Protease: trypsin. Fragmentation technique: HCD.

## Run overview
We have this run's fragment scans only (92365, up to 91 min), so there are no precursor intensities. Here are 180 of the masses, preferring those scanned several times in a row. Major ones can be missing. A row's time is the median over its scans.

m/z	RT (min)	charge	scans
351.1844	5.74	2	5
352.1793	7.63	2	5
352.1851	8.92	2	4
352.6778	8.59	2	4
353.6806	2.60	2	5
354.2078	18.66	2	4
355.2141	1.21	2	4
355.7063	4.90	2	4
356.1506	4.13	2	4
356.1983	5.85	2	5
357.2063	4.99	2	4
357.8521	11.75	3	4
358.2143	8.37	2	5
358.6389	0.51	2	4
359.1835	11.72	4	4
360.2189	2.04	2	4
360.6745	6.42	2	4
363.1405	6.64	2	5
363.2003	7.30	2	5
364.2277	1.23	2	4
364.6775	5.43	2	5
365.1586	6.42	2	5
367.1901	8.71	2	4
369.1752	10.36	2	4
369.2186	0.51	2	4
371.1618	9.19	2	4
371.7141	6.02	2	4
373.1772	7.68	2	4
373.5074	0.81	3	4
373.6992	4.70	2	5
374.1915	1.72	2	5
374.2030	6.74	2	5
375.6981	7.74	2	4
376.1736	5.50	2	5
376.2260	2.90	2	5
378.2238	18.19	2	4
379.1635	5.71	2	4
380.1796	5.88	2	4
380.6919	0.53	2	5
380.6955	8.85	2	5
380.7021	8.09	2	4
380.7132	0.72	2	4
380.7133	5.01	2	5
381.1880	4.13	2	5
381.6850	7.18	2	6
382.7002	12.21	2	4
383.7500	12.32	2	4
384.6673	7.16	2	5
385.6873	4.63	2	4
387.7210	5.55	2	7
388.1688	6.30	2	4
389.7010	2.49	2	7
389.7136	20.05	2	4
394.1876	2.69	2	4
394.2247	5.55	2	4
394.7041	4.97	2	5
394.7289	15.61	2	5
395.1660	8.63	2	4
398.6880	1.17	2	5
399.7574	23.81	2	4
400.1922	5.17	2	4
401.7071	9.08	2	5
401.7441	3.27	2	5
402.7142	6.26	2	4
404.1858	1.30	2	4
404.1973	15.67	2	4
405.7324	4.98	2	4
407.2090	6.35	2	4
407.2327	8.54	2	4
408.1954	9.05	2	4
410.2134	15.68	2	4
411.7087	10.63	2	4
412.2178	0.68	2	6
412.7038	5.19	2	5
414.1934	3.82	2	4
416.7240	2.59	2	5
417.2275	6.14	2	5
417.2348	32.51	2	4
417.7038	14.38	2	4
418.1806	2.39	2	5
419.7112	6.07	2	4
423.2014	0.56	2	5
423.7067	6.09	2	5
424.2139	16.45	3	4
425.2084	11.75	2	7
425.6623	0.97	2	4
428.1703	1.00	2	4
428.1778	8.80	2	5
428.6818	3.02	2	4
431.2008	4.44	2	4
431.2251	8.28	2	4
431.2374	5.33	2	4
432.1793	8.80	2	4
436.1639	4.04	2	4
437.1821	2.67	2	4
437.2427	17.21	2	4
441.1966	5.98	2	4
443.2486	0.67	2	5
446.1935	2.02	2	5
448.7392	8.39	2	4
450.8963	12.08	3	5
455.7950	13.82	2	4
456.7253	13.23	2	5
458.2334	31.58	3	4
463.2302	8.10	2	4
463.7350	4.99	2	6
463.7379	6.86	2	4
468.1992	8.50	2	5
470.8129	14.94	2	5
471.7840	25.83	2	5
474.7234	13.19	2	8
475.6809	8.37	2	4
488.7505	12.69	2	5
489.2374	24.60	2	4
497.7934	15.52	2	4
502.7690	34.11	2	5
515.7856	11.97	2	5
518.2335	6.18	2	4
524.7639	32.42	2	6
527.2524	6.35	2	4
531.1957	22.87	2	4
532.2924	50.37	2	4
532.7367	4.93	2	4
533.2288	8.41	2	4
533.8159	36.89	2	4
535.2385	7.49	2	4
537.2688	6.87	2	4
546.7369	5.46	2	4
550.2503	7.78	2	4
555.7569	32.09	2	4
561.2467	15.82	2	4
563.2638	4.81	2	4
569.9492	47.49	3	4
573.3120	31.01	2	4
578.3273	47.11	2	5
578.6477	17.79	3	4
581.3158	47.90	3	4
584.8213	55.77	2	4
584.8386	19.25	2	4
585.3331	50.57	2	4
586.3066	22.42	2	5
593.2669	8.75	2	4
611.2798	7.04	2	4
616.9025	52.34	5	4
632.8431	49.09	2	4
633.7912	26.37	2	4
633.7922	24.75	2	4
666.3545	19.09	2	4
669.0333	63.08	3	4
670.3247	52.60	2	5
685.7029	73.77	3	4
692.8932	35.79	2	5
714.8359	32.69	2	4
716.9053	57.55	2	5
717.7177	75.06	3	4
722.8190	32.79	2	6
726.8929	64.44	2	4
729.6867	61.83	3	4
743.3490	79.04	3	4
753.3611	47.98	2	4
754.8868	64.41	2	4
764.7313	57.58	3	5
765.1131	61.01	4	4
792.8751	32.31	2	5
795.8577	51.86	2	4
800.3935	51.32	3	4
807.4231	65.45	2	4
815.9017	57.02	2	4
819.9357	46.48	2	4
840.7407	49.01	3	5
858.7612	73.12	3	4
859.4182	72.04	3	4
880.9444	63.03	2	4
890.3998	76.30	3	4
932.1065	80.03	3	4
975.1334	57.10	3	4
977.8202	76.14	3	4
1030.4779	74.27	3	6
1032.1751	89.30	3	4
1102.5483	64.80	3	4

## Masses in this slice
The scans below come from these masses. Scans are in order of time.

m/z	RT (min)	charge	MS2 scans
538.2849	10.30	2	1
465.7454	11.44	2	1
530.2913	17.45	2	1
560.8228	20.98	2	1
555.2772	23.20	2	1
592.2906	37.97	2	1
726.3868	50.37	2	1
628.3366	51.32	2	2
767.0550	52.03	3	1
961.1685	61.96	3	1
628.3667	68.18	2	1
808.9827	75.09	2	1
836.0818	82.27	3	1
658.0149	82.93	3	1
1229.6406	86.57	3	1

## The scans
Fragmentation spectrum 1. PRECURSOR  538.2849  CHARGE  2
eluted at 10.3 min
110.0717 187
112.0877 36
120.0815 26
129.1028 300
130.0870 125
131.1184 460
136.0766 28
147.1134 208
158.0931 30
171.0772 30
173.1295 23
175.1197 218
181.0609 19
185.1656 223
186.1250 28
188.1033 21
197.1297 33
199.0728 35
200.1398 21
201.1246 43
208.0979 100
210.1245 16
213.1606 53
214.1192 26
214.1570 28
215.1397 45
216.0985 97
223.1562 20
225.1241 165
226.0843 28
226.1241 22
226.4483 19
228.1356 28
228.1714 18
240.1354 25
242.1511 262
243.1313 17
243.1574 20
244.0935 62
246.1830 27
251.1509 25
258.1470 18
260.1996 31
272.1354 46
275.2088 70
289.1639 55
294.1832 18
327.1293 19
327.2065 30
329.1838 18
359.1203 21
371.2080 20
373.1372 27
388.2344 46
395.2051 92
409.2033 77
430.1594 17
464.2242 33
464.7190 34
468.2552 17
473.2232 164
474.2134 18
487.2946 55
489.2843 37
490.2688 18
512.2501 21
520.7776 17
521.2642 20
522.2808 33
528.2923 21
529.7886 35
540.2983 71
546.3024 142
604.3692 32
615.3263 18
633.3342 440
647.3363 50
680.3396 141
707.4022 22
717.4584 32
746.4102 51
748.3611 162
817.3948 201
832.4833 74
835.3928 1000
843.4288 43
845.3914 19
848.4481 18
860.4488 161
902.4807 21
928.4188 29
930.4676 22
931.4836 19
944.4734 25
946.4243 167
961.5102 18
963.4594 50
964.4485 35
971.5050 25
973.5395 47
Top candidate: NEDIETVKK, very likely
Annotation:
y1-H2O: 129.1028
y1-NH3: 130.0870
y1: 147.1134
a2: 216.0985
b2-H2O: 226.0843
b2: 244.0935
y2: 275.2088
b3: 359.1203
y5: 604.3692
y6: 717.4584
y7: 832.4833

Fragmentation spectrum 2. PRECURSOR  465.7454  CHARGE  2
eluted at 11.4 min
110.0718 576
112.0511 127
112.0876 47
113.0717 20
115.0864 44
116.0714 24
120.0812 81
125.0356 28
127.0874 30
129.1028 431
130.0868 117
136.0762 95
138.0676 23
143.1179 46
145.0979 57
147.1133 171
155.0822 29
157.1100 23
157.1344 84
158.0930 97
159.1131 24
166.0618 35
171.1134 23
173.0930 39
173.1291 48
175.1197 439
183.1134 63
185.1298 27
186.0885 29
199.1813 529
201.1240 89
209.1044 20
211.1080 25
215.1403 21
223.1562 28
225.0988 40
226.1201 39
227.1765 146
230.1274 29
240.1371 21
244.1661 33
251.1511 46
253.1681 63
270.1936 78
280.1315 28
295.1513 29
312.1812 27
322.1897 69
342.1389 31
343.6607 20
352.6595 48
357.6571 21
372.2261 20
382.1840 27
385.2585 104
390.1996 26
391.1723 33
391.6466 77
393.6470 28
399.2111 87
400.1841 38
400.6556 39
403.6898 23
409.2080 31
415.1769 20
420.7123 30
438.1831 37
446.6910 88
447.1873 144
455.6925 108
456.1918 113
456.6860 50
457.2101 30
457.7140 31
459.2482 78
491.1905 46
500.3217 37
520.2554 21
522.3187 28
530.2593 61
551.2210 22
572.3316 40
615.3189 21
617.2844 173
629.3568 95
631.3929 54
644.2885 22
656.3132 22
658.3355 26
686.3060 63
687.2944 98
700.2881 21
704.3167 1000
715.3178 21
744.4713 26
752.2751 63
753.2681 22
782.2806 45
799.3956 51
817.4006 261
Top candidate: ILSSMSHR, near certain
Annotation:
H immonium: 110.0718
R-NH3 immonium: 112.0876
y1-H2O: 157.1100
y1-NH3: 158.0930
internal LS-CO: 173.1291
y1: 175.1197
internal LS-H2O: 183.1134
a2: 199.1813
internal LS: 201.1240
internal SH: 225.0988
b2: 227.1765
y2-NH3: 295.1513
y2: 312.1812
y6-H2O²⁺: 343.6607
y6²⁺: 352.6595
y3-NH3: 382.1840
y3: 399.2111
y7²⁺: 409.2080
y5: 617.2844
y6-H2O: 686.3060
y6-NH3: 687.2944
y6: 704.3167
y7-H2O: 799.3956
y7: 817.4006

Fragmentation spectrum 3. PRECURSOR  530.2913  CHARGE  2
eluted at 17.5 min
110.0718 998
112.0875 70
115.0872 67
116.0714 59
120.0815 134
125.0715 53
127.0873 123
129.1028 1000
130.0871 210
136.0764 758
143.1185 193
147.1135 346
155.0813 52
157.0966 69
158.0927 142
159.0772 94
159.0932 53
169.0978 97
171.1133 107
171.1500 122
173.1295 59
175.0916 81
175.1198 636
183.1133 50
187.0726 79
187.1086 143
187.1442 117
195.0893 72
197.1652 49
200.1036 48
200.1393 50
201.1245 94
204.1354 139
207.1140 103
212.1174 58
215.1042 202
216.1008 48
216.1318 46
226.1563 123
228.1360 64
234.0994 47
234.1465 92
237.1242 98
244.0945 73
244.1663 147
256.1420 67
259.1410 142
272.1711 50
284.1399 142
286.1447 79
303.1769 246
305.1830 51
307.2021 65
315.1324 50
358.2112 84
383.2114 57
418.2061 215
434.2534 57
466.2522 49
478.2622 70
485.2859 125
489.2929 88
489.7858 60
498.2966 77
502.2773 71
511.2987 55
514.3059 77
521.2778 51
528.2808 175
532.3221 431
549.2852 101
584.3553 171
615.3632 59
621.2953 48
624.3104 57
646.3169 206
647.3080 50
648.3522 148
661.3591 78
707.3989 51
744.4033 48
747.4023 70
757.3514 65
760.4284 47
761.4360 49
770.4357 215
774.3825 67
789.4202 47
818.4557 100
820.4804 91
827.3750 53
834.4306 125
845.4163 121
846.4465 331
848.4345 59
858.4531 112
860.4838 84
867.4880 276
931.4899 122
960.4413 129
Top candidate: KPWVAVGM[Oxidation]R, likely
Annotation:
R-NH3 immonium: 112.0875
y1-NH3: 158.0927
W immonium: 159.0932
y1: 175.1198
b2: 226.1563
y8²⁺: 466.2522
y5-CH4SO: 485.2859
prec-CH4SO²⁺: 498.2966
b4: 511.2987
y5: 549.2852
y6-CH4SO: 584.3553
y6: 648.3522
y7-CH4SO: 770.4357
y7: 834.4306
y8-CH4SO: 867.4880
y8: 931.4899

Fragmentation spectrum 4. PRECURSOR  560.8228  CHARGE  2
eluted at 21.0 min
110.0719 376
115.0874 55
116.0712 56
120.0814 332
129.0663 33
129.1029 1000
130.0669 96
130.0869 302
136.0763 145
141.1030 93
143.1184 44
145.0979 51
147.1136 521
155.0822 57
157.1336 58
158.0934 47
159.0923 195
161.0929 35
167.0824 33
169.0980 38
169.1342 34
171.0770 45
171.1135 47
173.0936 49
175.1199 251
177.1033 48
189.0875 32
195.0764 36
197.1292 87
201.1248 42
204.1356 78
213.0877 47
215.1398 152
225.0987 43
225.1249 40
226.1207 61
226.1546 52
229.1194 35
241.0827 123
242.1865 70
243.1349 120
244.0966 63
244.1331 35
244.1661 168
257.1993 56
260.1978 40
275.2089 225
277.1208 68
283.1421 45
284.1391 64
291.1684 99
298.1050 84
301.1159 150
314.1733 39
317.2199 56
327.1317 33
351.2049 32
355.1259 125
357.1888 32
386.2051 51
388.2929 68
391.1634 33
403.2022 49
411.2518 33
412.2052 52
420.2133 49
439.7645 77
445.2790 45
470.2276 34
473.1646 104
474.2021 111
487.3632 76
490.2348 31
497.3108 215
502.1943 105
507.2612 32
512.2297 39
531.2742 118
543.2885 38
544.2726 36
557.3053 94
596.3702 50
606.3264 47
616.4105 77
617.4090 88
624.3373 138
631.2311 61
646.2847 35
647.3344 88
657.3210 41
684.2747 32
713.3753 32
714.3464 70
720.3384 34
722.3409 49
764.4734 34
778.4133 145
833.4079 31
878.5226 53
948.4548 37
Top candidate: ELGD[Dehydrated]KVPGPVK, very likely
Annotation:
y1-H2O: 129.1029
y1-NH3: 130.0869
y1: 147.1136
a2: 215.1398
b2-H2O: 225.1249
b2: 243.1349
internal GD[Dehydrated]K: 283.1421
internal VPGP: 351.2049
y8²⁺: 411.2518
y9²⁺: 439.7645
y5: 497.3108
b5-H2O: 507.2612
b6-H2O: 606.3264
b6: 624.3373
b8: 778.4133
y9: 878.5226

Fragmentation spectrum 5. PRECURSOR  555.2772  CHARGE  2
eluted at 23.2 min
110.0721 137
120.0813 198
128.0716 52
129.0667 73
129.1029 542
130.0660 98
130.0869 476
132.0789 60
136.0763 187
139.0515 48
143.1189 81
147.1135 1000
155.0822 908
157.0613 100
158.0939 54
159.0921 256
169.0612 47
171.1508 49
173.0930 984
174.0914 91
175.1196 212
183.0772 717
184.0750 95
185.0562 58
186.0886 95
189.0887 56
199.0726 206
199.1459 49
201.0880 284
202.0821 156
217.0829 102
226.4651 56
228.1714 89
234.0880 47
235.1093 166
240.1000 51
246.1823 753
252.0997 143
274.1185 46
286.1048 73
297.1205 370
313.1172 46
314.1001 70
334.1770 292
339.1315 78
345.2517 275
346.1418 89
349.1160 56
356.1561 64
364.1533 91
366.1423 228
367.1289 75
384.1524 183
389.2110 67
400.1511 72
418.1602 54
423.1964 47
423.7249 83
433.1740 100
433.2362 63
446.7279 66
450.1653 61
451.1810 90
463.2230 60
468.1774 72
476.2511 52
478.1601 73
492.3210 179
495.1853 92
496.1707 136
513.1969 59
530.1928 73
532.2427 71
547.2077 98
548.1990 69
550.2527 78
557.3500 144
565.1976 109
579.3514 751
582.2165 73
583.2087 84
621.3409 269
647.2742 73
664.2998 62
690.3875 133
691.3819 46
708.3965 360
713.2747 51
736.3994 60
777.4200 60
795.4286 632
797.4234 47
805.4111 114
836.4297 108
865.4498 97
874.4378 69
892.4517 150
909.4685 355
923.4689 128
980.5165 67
Top candidate: EANSESFVVK, near certain
Annotation:
F immonium: 120.0813
y1-H2O: 129.1029
y1-NH3: 130.0869
y1: 147.1135
internal AN-CO: 158.0939
internal VV-CO: 171.1508
a2: 173.0930
b2-H2O: 183.0772
internal AN: 186.0886
internal SE-CO: 189.0887
internal SE-H2O: 199.0726
internal VV: 199.1459
b2: 201.0880
internal NS: 202.0821
internal SE: 217.0829
y2-H2O: 228.1714
internal SF: 235.1093
y2: 246.1823
b3-H2O: 297.1205
internal SFV: 334.1770
y3: 345.2517
internal ESF-H2O: 346.1418
internal ESF: 364.1533
b4-H2O: 384.1524
y7-H2O²⁺: 389.2110
internal NSES: 418.1602
y8-NH3²⁺: 446.7279
internal SESF: 451.1810
internal ESFV: 463.2230
y4: 492.3210
b5-H2O: 513.1969
y5: 579.3514
y6-H2O: 690.3875
y6: 708.3965
y7-H2O: 777.4200
y7: 795.4286
y8-NH3: 892.4517
y8: 909.4685
y9: 980.5165

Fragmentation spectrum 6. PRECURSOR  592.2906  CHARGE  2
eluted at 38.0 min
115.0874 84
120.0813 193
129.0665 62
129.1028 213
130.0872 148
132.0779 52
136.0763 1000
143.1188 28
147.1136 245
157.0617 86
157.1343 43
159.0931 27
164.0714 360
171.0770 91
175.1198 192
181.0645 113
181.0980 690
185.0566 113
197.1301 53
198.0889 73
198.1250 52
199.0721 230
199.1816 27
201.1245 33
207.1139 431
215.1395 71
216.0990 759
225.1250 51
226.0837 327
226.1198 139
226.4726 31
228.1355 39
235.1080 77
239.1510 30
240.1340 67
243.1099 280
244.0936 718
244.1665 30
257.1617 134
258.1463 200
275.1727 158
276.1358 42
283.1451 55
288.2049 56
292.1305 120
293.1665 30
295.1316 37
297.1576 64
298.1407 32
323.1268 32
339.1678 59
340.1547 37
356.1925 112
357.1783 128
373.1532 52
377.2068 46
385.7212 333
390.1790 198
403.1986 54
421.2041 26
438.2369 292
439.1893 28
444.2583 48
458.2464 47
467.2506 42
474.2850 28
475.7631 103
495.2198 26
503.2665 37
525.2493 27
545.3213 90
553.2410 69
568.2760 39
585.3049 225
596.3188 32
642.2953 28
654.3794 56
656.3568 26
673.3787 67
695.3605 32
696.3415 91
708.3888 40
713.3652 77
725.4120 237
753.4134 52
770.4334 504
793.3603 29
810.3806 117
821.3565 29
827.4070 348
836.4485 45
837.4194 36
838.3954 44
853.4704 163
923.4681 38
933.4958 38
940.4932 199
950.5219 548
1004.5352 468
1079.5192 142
Top candidate: NEINQFYQK, near certain
Annotation:
F immonium: 120.0813
y1-H2O: 129.1028
y1-NH3: 130.0872
Y immonium: 136.0763
y1: 147.1136
a2: 216.0990
b2-H2O: 226.0837
b2: 244.0936
y2-H2O: 257.1617
y2-NH3: 258.1463
y2: 275.1727
b3-H2O: 339.1678
b3-NH3: 340.1547
internal INQ: 356.1925
b3: 357.1783
internal NQF: 390.1790
y3: 438.2369
internal INQF: 503.2665
internal NQFY: 553.2410
y4-NH3: 568.2760
y4: 585.3049
y5-NH3: 696.3415
y5: 713.3652
y6-NH3: 810.3806
y6: 827.4070
y7-NH3: 923.4681
y7: 940.4932

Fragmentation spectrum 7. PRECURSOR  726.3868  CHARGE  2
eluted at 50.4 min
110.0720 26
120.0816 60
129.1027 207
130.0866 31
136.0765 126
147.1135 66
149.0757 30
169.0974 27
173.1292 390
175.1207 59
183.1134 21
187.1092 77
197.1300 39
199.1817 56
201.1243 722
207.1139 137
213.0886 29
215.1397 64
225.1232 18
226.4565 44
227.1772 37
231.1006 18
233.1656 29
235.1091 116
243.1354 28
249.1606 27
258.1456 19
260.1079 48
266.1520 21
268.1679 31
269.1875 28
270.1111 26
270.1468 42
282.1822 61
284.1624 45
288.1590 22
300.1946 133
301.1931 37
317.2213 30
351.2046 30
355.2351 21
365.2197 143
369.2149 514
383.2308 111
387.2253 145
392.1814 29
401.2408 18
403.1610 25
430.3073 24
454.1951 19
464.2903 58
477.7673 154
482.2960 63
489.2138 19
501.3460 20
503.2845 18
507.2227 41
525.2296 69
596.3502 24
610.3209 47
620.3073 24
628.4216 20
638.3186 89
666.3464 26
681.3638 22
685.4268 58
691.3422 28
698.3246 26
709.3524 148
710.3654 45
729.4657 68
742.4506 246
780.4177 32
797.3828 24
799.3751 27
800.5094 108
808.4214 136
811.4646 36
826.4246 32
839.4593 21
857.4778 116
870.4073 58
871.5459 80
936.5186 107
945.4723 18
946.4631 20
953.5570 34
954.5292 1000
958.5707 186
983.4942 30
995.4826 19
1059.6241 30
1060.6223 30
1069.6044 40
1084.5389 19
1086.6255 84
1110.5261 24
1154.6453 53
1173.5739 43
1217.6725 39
Top candidate: AYMQSAATLNLLR, very likely
Annotation:
Y immonium: 136.0765
y1: 175.1207
a2: 207.1139
b2: 235.1091
y5: 628.4216
y6: 729.4657
y7: 800.5094
y8: 871.5459
y9: 958.5707
y10-NH3: 1069.6044
y10: 1086.6255
y11: 1217.6725

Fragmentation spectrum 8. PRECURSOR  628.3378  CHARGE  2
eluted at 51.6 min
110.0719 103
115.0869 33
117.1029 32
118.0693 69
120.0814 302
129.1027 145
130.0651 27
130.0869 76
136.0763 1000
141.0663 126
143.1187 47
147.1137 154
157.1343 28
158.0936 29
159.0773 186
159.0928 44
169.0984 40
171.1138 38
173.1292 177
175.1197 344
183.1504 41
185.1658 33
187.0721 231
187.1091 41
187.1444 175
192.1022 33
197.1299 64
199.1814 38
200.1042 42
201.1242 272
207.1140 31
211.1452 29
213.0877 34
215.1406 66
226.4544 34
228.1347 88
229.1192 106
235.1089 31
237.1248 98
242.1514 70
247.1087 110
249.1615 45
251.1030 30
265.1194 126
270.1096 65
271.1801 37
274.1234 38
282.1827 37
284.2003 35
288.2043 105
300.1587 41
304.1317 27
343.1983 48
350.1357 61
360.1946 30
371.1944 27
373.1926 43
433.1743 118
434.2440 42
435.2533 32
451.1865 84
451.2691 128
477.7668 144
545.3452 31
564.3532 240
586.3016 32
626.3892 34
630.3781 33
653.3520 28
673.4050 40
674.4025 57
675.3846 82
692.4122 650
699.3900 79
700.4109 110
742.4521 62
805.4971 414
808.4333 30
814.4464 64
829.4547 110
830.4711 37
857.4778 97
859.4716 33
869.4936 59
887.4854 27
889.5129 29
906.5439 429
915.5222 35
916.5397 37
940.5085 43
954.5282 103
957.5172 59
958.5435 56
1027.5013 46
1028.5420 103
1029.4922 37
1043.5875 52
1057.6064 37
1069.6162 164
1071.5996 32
Top candidate: GEYTIQLYLR, likely; GEYTLQLYIR, long shot
The sequence fits with Ile and with Leu.
Annotation (best match):
Y immonium: 136.0763
y1-NH3: 158.0936
a2: 159.0773
y1: 175.1197
b2: 187.0721
internal TI-CO: 187.1444
internal TI-H2O: 197.1299
internal TI: 215.1406
internal YT-CO: 237.1248
internal IQ: 242.1514
internal YT-H2O: 247.1087
internal YT: 265.1194
y2-NH3: 271.1801
y2: 288.2043
internal TIQ: 343.1983
b3: 350.1357
b4-H2O: 433.1743
y3-NH3: 434.2440
b4: 451.1865
y3: 451.2691
y4: 564.3532
y5-NH3: 675.3846
y5: 692.4122
y6: 805.4971
y7-NH3: 889.5129
y7: 906.5439
y8: 1069.6162

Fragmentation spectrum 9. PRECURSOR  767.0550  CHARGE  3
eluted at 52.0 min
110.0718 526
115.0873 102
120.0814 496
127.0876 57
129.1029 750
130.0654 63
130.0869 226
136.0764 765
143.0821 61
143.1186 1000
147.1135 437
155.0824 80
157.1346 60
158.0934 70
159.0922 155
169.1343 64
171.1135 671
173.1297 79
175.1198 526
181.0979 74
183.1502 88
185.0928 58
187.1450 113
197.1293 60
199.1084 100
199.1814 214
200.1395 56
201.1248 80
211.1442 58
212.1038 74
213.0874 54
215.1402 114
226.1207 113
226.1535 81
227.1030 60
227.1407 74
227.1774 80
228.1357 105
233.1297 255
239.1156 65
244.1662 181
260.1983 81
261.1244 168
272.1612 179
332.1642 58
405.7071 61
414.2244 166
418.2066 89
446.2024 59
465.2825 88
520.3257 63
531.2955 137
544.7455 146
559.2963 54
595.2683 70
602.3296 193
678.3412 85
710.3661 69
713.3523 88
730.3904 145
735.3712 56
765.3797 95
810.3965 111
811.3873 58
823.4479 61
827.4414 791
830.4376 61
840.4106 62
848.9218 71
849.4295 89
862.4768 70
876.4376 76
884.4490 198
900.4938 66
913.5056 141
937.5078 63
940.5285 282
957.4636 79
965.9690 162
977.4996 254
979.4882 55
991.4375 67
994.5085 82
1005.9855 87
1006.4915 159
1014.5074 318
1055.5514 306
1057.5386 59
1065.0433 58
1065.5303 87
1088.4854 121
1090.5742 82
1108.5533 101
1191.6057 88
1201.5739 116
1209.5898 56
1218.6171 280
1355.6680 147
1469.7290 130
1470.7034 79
Top candidate: GITPYANLNHYDLPQALQDR, near certain
Annotation:
H immonium: 110.0718
Y immonium: 136.0764
a2: 143.1186
y1-NH3: 158.0934
b2: 171.1135
y1: 175.1198
internal TP-H2O: 181.0979
internal LP-CO: 183.1502
internal IT-CO: 187.1450
internal IT-H2O: 197.1293
internal TP: 199.1084
internal NL-CO: 200.1395
internal LP: 211.1442
internal IT: 215.1402
internal PQ: 226.1207
internal NL: 228.1357
internal PY-CO: 233.1297
a3: 244.1662
internal PY: 261.1244
b3: 272.1612
internal PYA: 332.1642
y7-NH3²⁺: 405.7071
y7²⁺: 414.2244
y3: 418.2066
internal PYAN: 446.2024
y4: 531.2955
y5: 602.3296
y11²⁺: 678.3412
y6-NH3: 713.3523
y6: 730.3904
y12²⁺: 735.3712
y7: 827.4414
b8: 830.4376
b15-H2O²⁺: 840.4106
y14²⁺: 848.9218
b15²⁺: 849.4295
b16-NH3²⁺: 876.4376
y15²⁺: 884.4490
y8: 940.5285
y16-NH3²⁺: 957.4636
y16²⁺: 965.9690
y17-NH3²⁺: 1005.9855
y17-NH3²⁺ M+1: 1006.4915
y17²⁺: 1014.5074
y9: 1055.5514
y18²⁺: 1065.0433
y10-NH3: 1201.5739
y10: 1218.6171
y11: 1355.6680
y12: 1469.7290

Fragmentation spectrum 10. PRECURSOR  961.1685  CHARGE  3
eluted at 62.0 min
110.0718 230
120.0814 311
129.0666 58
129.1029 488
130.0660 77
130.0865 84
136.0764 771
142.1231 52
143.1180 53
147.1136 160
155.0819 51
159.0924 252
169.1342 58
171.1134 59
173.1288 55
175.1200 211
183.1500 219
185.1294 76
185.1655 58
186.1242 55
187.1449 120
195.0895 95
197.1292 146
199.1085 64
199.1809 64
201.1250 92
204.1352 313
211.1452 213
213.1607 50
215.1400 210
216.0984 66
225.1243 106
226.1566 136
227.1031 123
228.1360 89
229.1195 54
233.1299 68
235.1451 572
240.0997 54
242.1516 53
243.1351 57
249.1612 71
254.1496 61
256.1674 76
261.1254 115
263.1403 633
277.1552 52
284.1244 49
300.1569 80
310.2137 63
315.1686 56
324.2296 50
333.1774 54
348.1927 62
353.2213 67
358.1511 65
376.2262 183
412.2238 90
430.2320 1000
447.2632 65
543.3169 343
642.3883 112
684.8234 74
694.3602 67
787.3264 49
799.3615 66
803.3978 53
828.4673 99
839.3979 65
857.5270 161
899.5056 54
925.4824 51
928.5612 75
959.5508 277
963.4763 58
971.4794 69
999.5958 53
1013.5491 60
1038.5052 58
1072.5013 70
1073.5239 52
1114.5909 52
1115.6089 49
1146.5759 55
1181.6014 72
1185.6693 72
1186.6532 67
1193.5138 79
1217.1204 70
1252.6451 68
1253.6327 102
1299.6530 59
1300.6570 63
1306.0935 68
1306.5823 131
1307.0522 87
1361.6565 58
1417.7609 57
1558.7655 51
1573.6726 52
Top candidate: VYLAAATLRPETMYGQTNAWVLPEGK selected as M+2, near certain
Annotation:
y1-H2O: 129.1029
y1-NH3: 130.0865
Y immonium: 136.0764
y1: 147.1136
W immonium: 159.0924
internal LP-CO: 183.1500
internal LA: 185.1294
internal VL-CO: 185.1655
y2-H2O: 186.1242
internal TL-CO: 187.1449
internal TL-H2O: 197.1292
internal PE-CO: 199.1085
y2: 204.1352
internal LP: 211.1452
internal VL: 213.1607
internal TL: 215.1400
internal TN: 216.0984
internal PE: 227.1031
a2: 235.1451
internal YL-CO: 249.1612
internal LAA: 256.1674
b2: 263.1403
internal YL: 277.1552
internal PEG: 284.1244
internal VLP: 310.2137
y3-H2O: 315.1686
y3: 333.1774
internal YLA: 348.1927
b3: 376.2262
y4-H2O: 412.2238
y4: 430.2320
b4: 447.2632
y5: 543.3169
y6: 642.3883
y7: 828.4673
y15-NH3²⁺: 839.3979
y8: 899.5056
y9: 1013.5491
y10: 1114.5909
y21²⁺: 1181.6014
b11: 1185.6693
y22²⁺: 1217.1204
y23²⁺: 1252.6451
y24-NH3²⁺: 1300.6570
b13: 1417.7609

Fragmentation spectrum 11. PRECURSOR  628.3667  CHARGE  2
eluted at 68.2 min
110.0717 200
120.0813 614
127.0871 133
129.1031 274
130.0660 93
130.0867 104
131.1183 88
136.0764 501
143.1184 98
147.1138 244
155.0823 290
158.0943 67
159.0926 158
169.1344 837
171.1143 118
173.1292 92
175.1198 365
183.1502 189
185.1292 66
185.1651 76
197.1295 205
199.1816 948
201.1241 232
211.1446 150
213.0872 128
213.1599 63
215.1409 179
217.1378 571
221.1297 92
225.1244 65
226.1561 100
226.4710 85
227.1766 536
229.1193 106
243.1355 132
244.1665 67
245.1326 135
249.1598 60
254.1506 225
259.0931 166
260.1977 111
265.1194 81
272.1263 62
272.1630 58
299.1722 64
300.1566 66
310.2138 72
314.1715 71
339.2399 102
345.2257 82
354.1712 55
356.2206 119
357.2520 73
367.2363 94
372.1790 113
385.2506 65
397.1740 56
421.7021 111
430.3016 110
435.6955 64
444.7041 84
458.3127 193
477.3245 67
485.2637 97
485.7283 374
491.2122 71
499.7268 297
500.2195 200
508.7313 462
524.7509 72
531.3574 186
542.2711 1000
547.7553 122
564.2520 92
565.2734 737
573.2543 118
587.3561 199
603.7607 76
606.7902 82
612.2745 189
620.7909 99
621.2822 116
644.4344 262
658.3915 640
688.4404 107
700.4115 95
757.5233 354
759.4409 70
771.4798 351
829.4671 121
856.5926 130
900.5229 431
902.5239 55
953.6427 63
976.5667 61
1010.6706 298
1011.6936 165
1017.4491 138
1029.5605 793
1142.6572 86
Top candidate: LLEEIAEIVAR, near certain
Annotation:
y1-NH3: 158.0943
y1: 175.1198
a2: 199.1816
b2: 227.1766
internal EIA: 314.1715
y3: 345.2257
internal LEE-H2O: 354.1712
b3: 356.2206
internal LEE: 372.1790
y4: 458.3127
b4: 485.2637
y5: 587.3561
y6: 658.3915
y7: 771.4798
y8: 900.5229
y9: 1029.5605
y10: 1142.6572

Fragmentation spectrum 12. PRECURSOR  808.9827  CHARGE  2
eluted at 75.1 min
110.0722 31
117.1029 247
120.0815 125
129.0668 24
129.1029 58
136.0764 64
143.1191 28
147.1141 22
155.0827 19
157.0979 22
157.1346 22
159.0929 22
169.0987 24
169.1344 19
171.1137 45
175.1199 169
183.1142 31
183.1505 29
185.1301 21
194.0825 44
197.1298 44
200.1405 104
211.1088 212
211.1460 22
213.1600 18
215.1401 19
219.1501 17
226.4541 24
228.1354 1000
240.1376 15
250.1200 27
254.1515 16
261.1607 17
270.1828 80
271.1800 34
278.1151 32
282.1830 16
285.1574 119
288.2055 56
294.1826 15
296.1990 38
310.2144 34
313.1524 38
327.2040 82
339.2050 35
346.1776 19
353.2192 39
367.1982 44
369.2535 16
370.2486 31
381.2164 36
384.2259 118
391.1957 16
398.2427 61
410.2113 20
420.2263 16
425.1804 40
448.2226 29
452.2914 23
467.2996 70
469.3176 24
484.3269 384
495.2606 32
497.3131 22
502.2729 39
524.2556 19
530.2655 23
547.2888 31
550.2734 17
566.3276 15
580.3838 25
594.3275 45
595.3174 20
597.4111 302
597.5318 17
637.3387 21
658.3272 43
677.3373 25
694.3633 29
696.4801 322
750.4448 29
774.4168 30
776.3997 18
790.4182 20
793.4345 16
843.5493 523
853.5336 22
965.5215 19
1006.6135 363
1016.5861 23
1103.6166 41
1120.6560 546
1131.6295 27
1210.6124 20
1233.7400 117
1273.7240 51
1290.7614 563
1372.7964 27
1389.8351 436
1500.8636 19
Top candidate: VQVGLNYFVLPVIR, near certain
Annotation:
F immonium: 120.0815
internal VG-CO: 129.1029
Y immonium: 136.0764
internal GL-CO: 143.1191
internal VG: 157.0979
internal PV-CO: 169.1344
internal GL: 171.1137
y1: 175.1199
internal LP-CO: 183.1505
internal PV: 197.1298
a2: 200.1405
b2-NH3: 211.1088
internal LP: 211.1460
internal VL: 213.1600
b2: 228.1354
internal NY-CO: 250.1200
internal VGL: 270.1828
y2-NH3: 271.1800
internal NY: 278.1151
internal QVG: 285.1574
y2: 288.2055
internal VLP: 310.2144
b3: 327.2040
b4-NH3: 367.1982
y3-NH3: 370.2486
b4: 384.2259
internal QVGL: 398.2427
internal YFV: 410.2113
internal GLNY: 448.2226
y4-NH3: 467.2996
a5: 469.3176
y4: 484.3269
b5: 497.3131
internal NYFV: 524.2556
y5-NH3: 580.3838
b6-NH3: 594.3275
y5: 597.4111
y6: 696.4801
b7: 774.4168
y7: 843.5493
y8: 1006.6135
y9: 1120.6560
y10: 1233.7400
y11: 1290.7614
y12-NH3: 1372.7964
y12: 1389.8351
y13-NH3: 1500.8636

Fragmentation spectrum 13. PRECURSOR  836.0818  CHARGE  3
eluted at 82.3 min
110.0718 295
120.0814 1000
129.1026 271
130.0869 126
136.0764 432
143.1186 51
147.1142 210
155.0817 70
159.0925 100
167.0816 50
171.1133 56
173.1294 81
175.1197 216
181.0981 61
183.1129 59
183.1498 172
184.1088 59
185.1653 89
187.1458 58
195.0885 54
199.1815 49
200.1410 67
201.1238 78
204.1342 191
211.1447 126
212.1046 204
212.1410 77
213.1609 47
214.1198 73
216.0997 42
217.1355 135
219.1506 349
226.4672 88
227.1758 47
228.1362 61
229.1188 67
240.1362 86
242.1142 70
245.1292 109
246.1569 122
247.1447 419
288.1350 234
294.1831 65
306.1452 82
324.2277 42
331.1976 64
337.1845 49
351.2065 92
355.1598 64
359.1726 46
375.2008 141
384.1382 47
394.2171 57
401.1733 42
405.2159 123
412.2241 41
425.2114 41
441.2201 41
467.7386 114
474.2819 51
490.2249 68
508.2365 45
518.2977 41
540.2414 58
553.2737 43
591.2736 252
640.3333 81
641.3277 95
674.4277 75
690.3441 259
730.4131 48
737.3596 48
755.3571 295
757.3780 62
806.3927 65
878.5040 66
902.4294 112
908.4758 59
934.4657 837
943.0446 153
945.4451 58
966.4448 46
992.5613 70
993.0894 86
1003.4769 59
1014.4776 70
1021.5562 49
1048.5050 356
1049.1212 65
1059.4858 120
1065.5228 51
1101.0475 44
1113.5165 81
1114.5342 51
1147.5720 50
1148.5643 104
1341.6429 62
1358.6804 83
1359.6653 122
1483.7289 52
Top candidate: FVFPGSLGLDDPNVNPFVTDEAR, near certain
Annotation:
F immonium: 120.0814
y1: 175.1197
a2: 219.1506
internal PGS: 242.1142
y2: 246.1569
b2: 247.1447
internal NPF: 359.1726
y3: 375.2008
b3: 394.2171
y8²⁺: 467.7386
y4: 490.2249
y5: 591.2736
y6: 690.3441
y13²⁺: 737.3596
y8: 934.4657
y9: 1048.5050
y10: 1147.5720
b11: 1148.5643
b13-H2O: 1341.6429
y12: 1358.6804
b13: 1359.6653

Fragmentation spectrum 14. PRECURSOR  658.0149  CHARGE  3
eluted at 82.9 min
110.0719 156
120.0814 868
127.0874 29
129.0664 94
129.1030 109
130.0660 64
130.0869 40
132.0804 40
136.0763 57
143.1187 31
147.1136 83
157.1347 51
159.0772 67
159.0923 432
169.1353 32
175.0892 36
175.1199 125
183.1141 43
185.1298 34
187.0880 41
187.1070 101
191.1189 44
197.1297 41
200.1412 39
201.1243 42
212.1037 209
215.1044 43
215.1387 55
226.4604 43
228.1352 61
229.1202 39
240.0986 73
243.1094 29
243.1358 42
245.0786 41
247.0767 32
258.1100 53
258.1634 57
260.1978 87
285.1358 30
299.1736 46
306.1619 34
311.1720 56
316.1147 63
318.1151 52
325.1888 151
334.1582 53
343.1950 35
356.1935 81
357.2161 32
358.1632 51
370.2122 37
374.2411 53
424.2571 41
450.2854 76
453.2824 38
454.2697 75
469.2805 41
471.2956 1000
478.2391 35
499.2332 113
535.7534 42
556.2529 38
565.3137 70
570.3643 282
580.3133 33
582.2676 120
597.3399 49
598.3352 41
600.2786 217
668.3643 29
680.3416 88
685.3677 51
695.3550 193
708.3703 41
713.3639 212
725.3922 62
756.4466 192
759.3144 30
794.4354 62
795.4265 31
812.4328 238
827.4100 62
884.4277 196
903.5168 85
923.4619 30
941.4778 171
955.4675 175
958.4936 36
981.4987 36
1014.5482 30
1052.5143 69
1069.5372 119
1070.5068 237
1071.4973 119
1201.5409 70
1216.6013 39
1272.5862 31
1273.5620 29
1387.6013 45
Top candidate: DVFHTIVEQFWVPNLK, near certain
Annotation:
H immonium: 110.0719
F immonium: 120.0814
y1-H2O: 129.1030
y1-NH3: 130.0869
y1: 147.1136
W immonium: 159.0923
internal VP-CO: 169.1353
a2: 187.1070
internal VP: 197.1297
internal NL-CO: 200.1412
internal VE-CO: 201.1243
internal PN: 212.1037
b2: 215.1044
internal TI: 215.1387
internal NL: 228.1352
internal VE: 229.1202
internal EQ-H2O: 240.0986
internal EQ: 258.1100
y2: 260.1978
internal FH: 285.1358
internal FW-CO: 306.1619
internal VPN: 311.1720
internal PNL: 325.1888
internal FW: 334.1582
y3-NH3: 357.2161
y6-NH3²⁺: 370.2122
y3: 374.2411
internal VPNL: 424.2571
y4-H2O: 453.2824
y4-NH3: 454.2697
y4: 471.2956
b4: 499.2332
y5: 570.3643
b5-H2O: 582.2676
b5: 600.2786
a6: 685.3677
b6-H2O: 695.3550
b6: 713.3639
y6: 756.4466
b7: 812.4328
y7: 903.5168
b8-H2O: 923.4619
b8: 941.4778
y8-NH3: 1014.5482
b9-NH3: 1052.5143
b9: 1069.5372
b10: 1216.6013

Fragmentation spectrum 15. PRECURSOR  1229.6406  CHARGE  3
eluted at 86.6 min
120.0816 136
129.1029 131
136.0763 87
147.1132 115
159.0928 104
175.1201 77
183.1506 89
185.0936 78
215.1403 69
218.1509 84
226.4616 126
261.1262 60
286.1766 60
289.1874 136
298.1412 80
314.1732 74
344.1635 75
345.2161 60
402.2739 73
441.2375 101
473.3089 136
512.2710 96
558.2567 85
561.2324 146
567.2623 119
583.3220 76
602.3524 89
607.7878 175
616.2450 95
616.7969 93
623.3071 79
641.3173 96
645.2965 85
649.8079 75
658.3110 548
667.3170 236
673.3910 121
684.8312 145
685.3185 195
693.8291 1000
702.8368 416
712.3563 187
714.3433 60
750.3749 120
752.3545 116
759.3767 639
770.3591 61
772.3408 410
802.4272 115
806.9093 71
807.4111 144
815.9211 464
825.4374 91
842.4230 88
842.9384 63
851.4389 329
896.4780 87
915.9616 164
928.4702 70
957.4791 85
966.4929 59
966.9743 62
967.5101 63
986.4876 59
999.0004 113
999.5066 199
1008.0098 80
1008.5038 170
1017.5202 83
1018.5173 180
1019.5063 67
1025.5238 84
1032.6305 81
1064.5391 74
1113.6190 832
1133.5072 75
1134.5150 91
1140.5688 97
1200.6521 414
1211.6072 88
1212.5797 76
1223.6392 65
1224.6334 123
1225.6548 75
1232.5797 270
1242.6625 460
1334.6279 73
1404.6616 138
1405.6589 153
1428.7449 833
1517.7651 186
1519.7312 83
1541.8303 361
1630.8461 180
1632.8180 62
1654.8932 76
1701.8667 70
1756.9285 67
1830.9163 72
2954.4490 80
Top candidate: RPASNMDPYTVTALLAETTILWEPTLEAEALAAK, near certain
Annotation:
y1-H2O: 129.1029
Y immonium: 136.0763
y1: 147.1132
W immonium: 159.0928
internal TI: 215.1403
y2: 218.1509
internal PY: 261.1262
internal TAL: 286.1766
y3: 289.1874
internal LAE: 314.1732
y4: 402.2739
internal EPTL: 441.2375
y5: 473.3089
internal PTLEA: 512.2710
b10-H2O²⁺: 558.2567
b10²⁺: 567.2623
y6: 602.3524
b11-H2O²⁺: 607.7878
internal PASNMD: 616.2450
b11²⁺: 616.7969
internal PTLEAE: 641.3173
b12-H2O²⁺: 658.3110
b12²⁺: 667.3170
y7: 673.3910
b13-H2O²⁺: 693.8291
b13²⁺: 702.8368
b14-H2O²⁺: 750.3749
b14²⁺: 759.3767
b7: 772.3408
y8: 802.4272
b15-H2O²⁺: 806.9093
b15-NH3²⁺: 807.4111
b15²⁺: 815.9211
b16-H2O²⁺: 842.4230
b16²⁺: 851.4389
b17²⁺: 915.9616
b18-H2O²⁺: 957.4791
b18²⁺: 966.4929
b19-H2O²⁺: 1008.0098
b19-NH3²⁺: 1008.5038
b20-H2O²⁺: 1064.5391
y11: 1113.6190
b10: 1133.5072
b10 M+1: 1134.5150
prec-H2O³⁺: 1223.6392
b11: 1232.5797
y12: 1242.6625
b13: 1404.6616
b13 M+1: 1405.6589
y13: 1428.7449
b14: 1517.7651
y14: 1541.8303
b15: 1630.8461
y15: 1654.8932
b16: 1701.8667
b17: 1830.9163

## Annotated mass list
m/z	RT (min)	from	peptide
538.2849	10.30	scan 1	NEDIETVKK
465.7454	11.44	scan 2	ILSSMSHR
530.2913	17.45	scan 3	KPWVAVGM[Oxidation]R (uncertain)
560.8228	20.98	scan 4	ELGD[Dehydrated]KVPGPVK
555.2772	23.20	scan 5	EANSESFVVK
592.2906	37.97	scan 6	NEINQFYQK
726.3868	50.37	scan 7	AYMQSAATLNLLR
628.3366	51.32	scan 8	GEYTIQLYLR (I or L uncertain)
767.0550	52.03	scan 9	GITPYANLNHYDLPQALQDR
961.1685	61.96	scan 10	VYLAAATLRPETMYGQTNAWVLPEGK selected as M+2
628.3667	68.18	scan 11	LLEEIAEIVAR
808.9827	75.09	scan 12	VQVGLNYFVLPVIR
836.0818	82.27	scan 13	FVFPGSLGLDDPNVNPFVTDEAR
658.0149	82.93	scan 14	DVFHTIVEQFWVPNLK
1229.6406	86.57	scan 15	RPASNMDPYTVTALLAETTILWEPTLEAEALAAK